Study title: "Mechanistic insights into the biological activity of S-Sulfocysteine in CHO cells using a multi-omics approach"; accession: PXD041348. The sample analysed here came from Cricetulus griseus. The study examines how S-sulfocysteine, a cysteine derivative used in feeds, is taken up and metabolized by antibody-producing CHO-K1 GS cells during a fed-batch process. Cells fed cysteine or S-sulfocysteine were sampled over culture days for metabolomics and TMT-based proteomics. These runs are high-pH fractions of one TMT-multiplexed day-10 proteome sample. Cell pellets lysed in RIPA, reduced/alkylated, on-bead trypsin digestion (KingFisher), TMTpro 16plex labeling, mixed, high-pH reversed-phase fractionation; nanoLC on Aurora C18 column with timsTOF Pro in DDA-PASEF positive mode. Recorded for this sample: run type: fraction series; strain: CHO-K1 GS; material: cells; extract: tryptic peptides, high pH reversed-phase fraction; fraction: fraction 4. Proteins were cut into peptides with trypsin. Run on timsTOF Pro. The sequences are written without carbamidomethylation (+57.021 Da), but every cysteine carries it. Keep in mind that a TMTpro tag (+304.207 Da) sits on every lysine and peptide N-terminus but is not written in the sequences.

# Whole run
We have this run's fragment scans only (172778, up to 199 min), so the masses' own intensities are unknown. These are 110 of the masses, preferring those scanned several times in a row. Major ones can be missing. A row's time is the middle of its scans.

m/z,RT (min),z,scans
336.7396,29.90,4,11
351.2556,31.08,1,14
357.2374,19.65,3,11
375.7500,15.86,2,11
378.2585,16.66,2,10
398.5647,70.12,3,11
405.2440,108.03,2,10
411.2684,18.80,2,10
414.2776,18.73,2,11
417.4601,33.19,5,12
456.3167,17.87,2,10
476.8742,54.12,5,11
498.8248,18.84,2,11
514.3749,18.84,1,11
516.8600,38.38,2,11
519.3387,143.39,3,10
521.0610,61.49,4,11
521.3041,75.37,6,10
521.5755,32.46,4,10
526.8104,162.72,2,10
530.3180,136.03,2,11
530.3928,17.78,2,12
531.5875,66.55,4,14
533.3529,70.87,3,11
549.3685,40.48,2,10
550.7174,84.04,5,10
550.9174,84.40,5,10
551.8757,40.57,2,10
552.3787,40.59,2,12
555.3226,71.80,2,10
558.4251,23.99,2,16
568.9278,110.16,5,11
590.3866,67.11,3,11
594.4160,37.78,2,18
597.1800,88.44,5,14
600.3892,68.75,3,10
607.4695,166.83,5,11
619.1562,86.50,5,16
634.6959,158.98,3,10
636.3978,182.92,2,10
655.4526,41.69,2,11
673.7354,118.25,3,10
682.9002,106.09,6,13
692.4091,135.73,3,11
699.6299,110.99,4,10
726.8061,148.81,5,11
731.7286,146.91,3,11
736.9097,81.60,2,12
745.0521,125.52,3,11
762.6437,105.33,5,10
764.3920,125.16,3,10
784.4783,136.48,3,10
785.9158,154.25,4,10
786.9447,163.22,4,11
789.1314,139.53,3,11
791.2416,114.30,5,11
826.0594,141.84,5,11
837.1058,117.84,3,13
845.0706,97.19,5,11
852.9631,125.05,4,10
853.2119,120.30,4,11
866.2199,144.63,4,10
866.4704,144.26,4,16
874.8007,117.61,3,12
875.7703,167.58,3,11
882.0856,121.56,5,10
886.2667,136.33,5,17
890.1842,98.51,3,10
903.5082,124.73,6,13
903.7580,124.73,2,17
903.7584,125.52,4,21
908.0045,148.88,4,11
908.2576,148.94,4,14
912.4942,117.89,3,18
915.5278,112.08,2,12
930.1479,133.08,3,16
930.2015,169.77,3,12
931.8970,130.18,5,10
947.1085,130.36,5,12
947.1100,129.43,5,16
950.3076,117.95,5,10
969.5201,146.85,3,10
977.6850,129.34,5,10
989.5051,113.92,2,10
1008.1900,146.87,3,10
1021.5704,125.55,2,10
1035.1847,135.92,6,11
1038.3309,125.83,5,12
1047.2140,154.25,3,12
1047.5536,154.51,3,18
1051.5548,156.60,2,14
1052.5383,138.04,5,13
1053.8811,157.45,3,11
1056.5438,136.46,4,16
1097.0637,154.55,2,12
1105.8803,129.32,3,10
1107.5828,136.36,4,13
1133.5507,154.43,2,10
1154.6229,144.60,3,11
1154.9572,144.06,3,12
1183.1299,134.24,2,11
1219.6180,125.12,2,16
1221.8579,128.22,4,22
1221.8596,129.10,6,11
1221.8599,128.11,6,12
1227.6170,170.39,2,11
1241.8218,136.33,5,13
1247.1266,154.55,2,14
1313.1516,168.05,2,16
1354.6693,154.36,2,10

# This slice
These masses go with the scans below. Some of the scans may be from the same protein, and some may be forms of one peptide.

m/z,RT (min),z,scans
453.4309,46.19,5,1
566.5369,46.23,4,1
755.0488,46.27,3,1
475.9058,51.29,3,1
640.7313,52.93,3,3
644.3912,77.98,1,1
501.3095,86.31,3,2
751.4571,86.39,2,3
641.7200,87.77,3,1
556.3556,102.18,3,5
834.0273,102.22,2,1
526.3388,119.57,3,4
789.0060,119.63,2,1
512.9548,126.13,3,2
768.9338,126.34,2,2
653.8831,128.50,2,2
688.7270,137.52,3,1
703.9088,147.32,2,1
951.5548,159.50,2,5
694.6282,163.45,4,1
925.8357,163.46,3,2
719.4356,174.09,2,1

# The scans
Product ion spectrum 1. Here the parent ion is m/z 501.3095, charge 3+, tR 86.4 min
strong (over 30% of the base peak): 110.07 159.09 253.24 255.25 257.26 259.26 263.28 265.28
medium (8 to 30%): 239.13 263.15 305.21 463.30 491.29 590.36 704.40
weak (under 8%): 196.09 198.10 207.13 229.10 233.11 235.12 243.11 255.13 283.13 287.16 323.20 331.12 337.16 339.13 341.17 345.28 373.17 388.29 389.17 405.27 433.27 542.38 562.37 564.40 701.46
Ions assigned: imm. H (110.07), imm. W (159.09), intact tag (305.21), a1 (463.30), b1 (491.29), a2 (562.37), y2 (564.40), b2 (590.36), y3 (701.46), b3 (704.40)
Putative peptide: WVNPHKL - 98%
From: Glucose-6-phosphate 1-dehydrogenase (G6PD, O55044)

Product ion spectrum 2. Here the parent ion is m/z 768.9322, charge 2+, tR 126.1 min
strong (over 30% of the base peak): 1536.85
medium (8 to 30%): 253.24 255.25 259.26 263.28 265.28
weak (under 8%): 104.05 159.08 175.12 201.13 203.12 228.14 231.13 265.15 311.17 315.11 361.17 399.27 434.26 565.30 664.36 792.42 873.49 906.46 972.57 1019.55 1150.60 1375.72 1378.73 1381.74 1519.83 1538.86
Ions assigned: imm. M (104.05), y1 (175.12), b1 (434.26), b2 (565.30), b3 (664.36), b4 (792.42), y7 (873.49), b5 (906.46), y8 (972.57), b6 (1019.55), b7 (1150.60), prec (1536.85)
Putative peptide: EMVQNLMVLR - 90%
From: Glucose-6-phosphate 1-dehydrogenase (G6PD, O55044)

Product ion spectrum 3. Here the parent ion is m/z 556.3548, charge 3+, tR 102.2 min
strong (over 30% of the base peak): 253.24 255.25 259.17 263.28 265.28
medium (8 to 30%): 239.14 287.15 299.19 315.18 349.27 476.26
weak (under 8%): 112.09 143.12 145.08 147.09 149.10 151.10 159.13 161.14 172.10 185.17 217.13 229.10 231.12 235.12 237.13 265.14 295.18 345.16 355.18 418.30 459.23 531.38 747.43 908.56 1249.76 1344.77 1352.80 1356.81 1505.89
Ions assigned: imm. R-NH3 (112.09), b1 (418.30), y4-NH3 (459.23), y4 (476.26), b2 (531.38), y5 (908.56), y8 (1249.76)
Putative peptide: IIVEKPFGR - 90%
From: Glucose-6-phosphate 1-dehydrogenase (G6PD, O55044)

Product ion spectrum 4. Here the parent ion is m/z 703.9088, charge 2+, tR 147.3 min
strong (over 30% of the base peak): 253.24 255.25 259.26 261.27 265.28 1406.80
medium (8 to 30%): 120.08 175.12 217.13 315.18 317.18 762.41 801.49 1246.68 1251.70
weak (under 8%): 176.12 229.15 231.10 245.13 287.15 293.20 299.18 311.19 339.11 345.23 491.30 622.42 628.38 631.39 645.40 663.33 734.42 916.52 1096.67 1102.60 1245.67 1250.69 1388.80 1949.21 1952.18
Ions assigned: y1 (175.12), b1 (491.30), y5-NH3 (628.38), y5 (645.40), b3 (663.33), b4 (762.41), y7 (801.49), y8 (916.52), prec (1406.80)
Putative peptide: WDGVPFILR - 90%
From: Glucose-6-phosphate 1-dehydrogenase (G6PD, O55044)

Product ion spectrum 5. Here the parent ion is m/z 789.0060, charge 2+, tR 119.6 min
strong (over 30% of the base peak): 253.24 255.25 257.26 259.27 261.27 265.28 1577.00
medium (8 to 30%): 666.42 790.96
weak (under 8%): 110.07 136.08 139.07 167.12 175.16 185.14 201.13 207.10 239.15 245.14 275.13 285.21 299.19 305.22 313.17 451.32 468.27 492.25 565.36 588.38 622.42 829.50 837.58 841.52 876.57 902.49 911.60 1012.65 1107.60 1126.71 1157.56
Ions assigned: imm. H (110.07), intact tag (305.22), y1 (451.32), b2 (565.36), y2 (588.38), b3 (666.42), y5 (911.60), y6 (1012.65), b7 (1126.71), prec (1577.00)
Putative peptide: IFTPLLHK - 90%
From: Glucose-6-phosphate 1-dehydrogenase (G6PD, O55044)

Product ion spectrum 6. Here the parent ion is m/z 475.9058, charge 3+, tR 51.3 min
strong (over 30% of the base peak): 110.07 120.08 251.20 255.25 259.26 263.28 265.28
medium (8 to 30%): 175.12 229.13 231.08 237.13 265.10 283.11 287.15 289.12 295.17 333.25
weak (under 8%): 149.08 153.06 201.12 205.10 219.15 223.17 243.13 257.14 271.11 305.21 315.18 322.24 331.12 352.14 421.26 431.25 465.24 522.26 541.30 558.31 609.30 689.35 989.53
Ions assigned: imm. H (110.07), imm. F (120.08), y1 (175.12), intact tag (305.21), y3 (421.26), b1 (465.24), b2 (522.26), y4 (558.31), b3 (609.30), y5 (689.35)
Putative peptide: CGSQMHFVR - 90%
From: Glucose-6-phosphate 1-dehydrogenase (G6PD, O55044)

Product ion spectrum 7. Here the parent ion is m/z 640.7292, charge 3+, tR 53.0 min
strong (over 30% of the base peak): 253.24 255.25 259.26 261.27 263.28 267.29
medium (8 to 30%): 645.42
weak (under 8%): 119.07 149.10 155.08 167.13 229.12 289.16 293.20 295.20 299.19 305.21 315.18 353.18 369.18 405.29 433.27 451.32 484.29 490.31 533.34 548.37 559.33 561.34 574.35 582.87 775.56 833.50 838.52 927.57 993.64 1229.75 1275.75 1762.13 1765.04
Ions assigned: intact tag (305.21), b1 (433.27), y1 (451.32), a2 (533.34), y2 (548.37), b2 (561.34), b5²⁺ (574.35), y3 (645.42), y6 (927.57), b3 (993.64), b6 (1275.75)
Putative peptide: QQKPGQPPK - 90%

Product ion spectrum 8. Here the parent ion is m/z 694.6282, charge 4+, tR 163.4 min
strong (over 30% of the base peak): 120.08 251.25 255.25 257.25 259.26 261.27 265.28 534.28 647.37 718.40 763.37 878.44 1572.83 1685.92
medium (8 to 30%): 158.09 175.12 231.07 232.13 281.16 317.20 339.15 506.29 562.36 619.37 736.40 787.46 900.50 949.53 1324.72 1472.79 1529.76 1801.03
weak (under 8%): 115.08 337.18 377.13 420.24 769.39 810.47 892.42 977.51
Ions assigned: imm. F (120.08), y1-NH3 (158.09), y1 (175.12), b1 (420.24), a2 (506.29), b2 (534.28), a3 (619.37), b3 (647.37), b4 (718.40), y10²⁺ (736.40), y7 (763.37), int TFKE (810.47), b5 (878.44), y8 (892.42), y14²⁺ (949.53), b6 (977.51), y9 (1324.72), y11 (1572.83), y12 (1685.92)
Putative peptide: DNIACVILTFKEPFGTEGR - 99%
From: Glucose-6-phosphate 1-dehydrogenase (G6PD, O55044)

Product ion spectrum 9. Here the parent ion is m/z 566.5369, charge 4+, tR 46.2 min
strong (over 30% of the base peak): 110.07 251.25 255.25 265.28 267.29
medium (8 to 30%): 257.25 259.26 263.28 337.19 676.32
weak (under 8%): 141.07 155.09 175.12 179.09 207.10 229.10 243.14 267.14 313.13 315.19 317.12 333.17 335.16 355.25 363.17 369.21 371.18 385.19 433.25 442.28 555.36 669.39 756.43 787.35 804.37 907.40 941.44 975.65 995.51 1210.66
Ions assigned: imm. H (110.07), y1 (175.12), int MNA (317.12), b1 (442.28), b2 (555.36), b3 (669.39), y6 (676.32), b4 (756.43), y7-NH3 (787.35), y7 (804.37), y8 (941.44)
Putative peptide: HLNSHMNALHQGMQANR - 99%
From: Glucose-6-phosphate 1-dehydrogenase (G6PD, O55044)

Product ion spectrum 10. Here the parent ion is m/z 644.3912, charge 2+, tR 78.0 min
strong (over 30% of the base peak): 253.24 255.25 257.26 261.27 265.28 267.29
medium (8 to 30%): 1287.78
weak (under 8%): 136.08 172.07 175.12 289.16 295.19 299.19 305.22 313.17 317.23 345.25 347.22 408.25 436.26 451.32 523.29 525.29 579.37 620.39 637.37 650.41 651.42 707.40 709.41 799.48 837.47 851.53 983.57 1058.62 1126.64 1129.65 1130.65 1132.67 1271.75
Ions assigned: -
Putative peptide: not identified

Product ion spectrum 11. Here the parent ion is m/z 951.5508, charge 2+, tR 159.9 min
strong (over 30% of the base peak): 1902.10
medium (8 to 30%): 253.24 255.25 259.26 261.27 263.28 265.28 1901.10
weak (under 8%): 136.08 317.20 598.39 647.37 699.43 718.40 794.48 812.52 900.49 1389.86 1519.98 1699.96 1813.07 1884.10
Compared with scan 8, the neutral mass is about 873.40 Da lighter. Shared peaks include scan 8's b3 and b4. Shifted by that mass: scan 8's y11 to 699.43 (y3 here), y12 to 812.52 (y4 here).
Ions assigned: y2 (598.39), b3 (647.37), y3 (699.43), b4 (718.40), y4 (812.52), prec (1902.10)
Putative peptide: DNIACVILTFK - 90%
From: Glucose-6-phosphate 1-dehydrogenase (G6PD, O55044)

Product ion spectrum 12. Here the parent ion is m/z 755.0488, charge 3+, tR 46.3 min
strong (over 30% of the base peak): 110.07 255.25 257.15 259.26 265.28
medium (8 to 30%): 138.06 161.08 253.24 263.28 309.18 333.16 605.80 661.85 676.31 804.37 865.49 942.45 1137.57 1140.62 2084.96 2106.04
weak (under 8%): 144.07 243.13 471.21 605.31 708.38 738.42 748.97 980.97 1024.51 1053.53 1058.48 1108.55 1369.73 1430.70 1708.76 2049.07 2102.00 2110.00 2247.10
Ions assigned: imm. H (110.07), y8²⁺ (471.21), b8²⁺ (605.31), b9²⁺ (661.85), y6 (676.31), b4-H2O (738.42), y7 (804.37), y15 (1708.76)
Putative peptide: HLNSHMNALHQGMQANR - 90%
From: Glucose-6-phosphate 1-dehydrogenase (G6PD, O55044)

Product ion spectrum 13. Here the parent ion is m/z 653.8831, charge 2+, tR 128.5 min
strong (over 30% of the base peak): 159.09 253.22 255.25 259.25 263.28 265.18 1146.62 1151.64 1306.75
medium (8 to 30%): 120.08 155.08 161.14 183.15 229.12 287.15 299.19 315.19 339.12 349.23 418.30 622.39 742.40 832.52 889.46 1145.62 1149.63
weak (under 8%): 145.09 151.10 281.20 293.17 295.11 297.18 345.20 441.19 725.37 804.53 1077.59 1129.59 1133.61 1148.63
Ions assigned: imm. F (120.08), imm. W (159.09), b1 (418.30), b3 (622.39), y6-NH3 (725.37), y6 (742.40), a5 (804.53), b5 (832.52), y7 (889.46), prec (1306.75)
Putative peptide: IFGPIWNR - 99%
From: Glucose-6-phosphate 1-dehydrogenase (G6PD, O55044)

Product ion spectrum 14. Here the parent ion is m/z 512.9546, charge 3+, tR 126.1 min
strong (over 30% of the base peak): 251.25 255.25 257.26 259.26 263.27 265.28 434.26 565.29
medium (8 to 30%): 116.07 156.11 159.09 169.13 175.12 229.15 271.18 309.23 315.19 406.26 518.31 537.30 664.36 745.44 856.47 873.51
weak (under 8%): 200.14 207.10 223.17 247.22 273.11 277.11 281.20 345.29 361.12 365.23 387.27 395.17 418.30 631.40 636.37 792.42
The same neutral mass as scan 2, in a different charge state and at about the same time. The peaks in common include scan 2's b1, b2, b3, b4 and y1.
Ions assigned: y1 (175.12), y2-NH3 (271.18), y3 (387.27), a1 (406.26), b1 (434.26), y4 (518.31), a2 (537.30), b2 (565.29), y5 (631.40), a3 (636.37), b3 (664.36), y6 (745.44), b4 (792.42), y7-NH3 (856.47)
Putative peptide: EMVQNLMVLR - 99%
From: Glucose-6-phosphate 1-dehydrogenase (G6PD, O55044)

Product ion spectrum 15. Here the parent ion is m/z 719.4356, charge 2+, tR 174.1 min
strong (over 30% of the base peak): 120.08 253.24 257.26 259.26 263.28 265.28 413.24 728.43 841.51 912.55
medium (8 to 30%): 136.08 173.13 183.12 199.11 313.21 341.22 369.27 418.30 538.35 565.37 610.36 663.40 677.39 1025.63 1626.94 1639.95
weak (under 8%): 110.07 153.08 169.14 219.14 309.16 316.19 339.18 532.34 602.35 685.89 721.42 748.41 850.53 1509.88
Ions assigned: imm. F (120.08), imm. Y (136.08), y3 (316.19), y4 (413.24), b1 (418.30), b2 (565.37), b3 (728.43), b4 (841.51), b5 (912.55), b6 (1025.63)
Putative peptide: LFYLALPPTV - 99%
From: Glucose-6-phosphate 1-dehydrogenase (G6PD, O55044)

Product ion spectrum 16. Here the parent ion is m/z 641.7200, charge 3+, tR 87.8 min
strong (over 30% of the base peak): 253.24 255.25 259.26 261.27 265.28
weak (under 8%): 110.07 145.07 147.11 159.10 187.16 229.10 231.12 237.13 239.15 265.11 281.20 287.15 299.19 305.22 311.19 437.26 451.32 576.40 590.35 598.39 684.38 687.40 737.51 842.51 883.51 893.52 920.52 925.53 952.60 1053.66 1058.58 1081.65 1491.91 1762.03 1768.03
Ions assigned: intact tag (305.22), y1 (451.32), y2 (598.39), b1 (737.51), y4 (842.51), b3 (952.60), a4 (1053.66), y6 (1058.58), b4 (1081.65)
Putative peptide: KQSEPFFK - 90%
From: Glucose-6-phosphate 1-dehydrogenase (G6PD, O55044)

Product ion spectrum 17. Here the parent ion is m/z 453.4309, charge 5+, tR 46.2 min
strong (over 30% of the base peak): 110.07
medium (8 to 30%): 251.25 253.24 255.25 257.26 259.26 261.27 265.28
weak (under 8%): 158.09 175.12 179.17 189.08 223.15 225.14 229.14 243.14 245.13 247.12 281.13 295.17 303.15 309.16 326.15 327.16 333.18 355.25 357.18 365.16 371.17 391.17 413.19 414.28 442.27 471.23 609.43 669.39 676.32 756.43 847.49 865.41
The same neutral mass as scan 9, in a different charge state and at about the same time. Shared peaks include scan 9's b1, b3, b4, y1 and y6.
Ions assigned: imm. H (110.07), y1-NH3 (158.09), y1 (175.12), a1 (414.28), b1 (442.27), y8²⁺ (471.23), b3 (669.39), y6 (676.32), b4 (756.43)
Putative peptide: HLNSHMNALHQGMQANR - 90%
From: Glucose-6-phosphate 1-dehydrogenase (G6PD, O55044)

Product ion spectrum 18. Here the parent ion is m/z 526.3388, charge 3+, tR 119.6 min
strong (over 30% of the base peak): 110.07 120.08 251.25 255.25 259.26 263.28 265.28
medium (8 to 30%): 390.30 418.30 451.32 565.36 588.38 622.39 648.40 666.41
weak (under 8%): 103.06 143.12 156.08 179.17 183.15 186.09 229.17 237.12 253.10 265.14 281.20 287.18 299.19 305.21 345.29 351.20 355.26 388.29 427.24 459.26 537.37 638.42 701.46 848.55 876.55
Same neutral mass as scan 5, at another charge and at about the same time. The peaks in common include scan 5's b2, b3, y1 and y2.
Ions assigned: imm. H (110.07), imm. F (120.08), intact tag (305.21), a1 (390.30), b1 (418.30), y1 (451.32), int FTPL (459.26), a2 (537.37), b2 (565.36), y2 (588.38), a3 (638.42), b3-H2O (648.40), b3 (666.41), y3 (701.46), a5 (848.55), b5 (876.55)
Putative peptide: IFTPLLHK - 99%
From: Glucose-6-phosphate 1-dehydrogenase (G6PD, O55044)

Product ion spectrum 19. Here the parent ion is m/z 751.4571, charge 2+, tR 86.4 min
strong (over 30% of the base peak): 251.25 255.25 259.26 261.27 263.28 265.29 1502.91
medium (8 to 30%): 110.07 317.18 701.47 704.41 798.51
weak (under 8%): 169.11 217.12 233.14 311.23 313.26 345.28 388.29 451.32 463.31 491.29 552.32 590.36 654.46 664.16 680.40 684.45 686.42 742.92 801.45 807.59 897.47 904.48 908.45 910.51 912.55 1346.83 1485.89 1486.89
Same neutral mass as scan 1, in a different charge state and at about the same time. Shared peaks include that scan's b1, b2, b3 and y3.
Ions assigned: imm. H (110.07), a1 (463.31), b1 (491.29), b2 (590.36), y3-NH3 (684.45), y3 (701.47), b3 (704.41), y4 (798.51), b4 (801.45), y5 (912.55)
Putative peptide: WVNPHKL - 90%
From: Glucose-6-phosphate 1-dehydrogenase (G6PD, O55044)

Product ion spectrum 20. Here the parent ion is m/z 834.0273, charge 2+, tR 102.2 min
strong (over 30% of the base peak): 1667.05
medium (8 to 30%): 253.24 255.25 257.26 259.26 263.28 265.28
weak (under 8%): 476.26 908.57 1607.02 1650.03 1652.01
Ions assigned: y4 (476.26), y5 (908.57), prec (1667.05)
Putative peptide: IIVEKPFGR - 90%
From: Glucose-6-phosphate 1-dehydrogenase (G6PD, O55044)

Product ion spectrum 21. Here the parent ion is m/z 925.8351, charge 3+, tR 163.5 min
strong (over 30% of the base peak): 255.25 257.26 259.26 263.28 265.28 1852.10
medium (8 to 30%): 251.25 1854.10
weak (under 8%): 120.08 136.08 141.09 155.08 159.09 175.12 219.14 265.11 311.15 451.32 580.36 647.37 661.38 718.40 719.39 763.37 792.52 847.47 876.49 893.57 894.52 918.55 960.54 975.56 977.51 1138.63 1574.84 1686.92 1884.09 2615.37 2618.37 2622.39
Same neutral mass as scan 8, in a different charge state and at about the same time. Shared peaks include scan 8's b3, b4, b6, y1 and y7.
Ions assigned: imm. F (120.08), y1 (175.12), b3 (647.37), b4 (718.40), y7 (763.37), b6 (977.51), b11 (1884.09)
Putative peptide: DNIACVILTFKEPFGTEGR - 90%
From: Glucose-6-phosphate 1-dehydrogenase (G6PD, O55044)

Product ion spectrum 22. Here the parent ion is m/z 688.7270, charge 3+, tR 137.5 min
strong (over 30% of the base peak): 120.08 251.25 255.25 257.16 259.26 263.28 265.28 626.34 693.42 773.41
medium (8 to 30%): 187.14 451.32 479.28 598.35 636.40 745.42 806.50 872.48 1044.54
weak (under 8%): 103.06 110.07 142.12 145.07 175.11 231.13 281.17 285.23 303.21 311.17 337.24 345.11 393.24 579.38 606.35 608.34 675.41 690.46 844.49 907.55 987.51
Ions assigned: -
Putative peptide: none found
Some peaks fit a peptide that may have been co-isolated: SSFFVNGLTLGGQK, 3+, precursor 688.40. Ions: y1 (451.32), y2 (579.38), b3 (626.34), y3 (636.40), y4 (693.42), b4 (773.41), y5 (806.50), b5 (872.48), y6 (907.55)

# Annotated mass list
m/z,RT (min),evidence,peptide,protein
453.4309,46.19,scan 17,HLNSHMNALHQGMQANR,G6PD
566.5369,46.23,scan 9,HLNSHMNALHQGMQANR,G6PD
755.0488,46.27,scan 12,HLNSHMNALHQGMQANR,G6PD
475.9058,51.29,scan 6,CGSQMHFVR,G6PD
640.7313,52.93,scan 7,QQKPGQPPK,-
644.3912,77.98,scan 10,no label,-
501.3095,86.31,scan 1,WVNPHKL,G6PD
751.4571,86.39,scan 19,WVNPHKL,G6PD
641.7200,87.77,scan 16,KQSEPFFK,G6PD
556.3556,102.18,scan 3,IIVEKPFGR,G6PD
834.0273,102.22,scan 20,IIVEKPFGR,G6PD
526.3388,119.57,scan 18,IFTPLLHK,G6PD
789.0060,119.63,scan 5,IFTPLLHK,G6PD
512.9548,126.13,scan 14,EMVQNLMVLR,G6PD
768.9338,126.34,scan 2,EMVQNLMVLR,G6PD
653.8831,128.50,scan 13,IFGPIWNR,G6PD
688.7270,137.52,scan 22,no label,-
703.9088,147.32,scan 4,WDGVPFILR,G6PD
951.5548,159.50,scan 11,DNIACVILTFK,G6PD
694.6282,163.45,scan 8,DNIACVILTFKEPFGTEGR,G6PD
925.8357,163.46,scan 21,DNIACVILTFKEPFGTEGR,G6PD
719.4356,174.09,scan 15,LFYLALPPTV,G6PD

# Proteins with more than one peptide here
- Scans 1, 2, 3, 4, 5, 6, 8, 9, 11, 12, 13, 14, 15, 16, 17, 18, 19, 20 and 21: 12 peptides of Glucose-6-phosphate 1-dehydrogenase (G6PD, O55044). These scans cover residues 82-89, 120-146, 167-175, 206-215, 220-246, 349-357, 446-454, 464-471 and 509-515 of its 515 residues.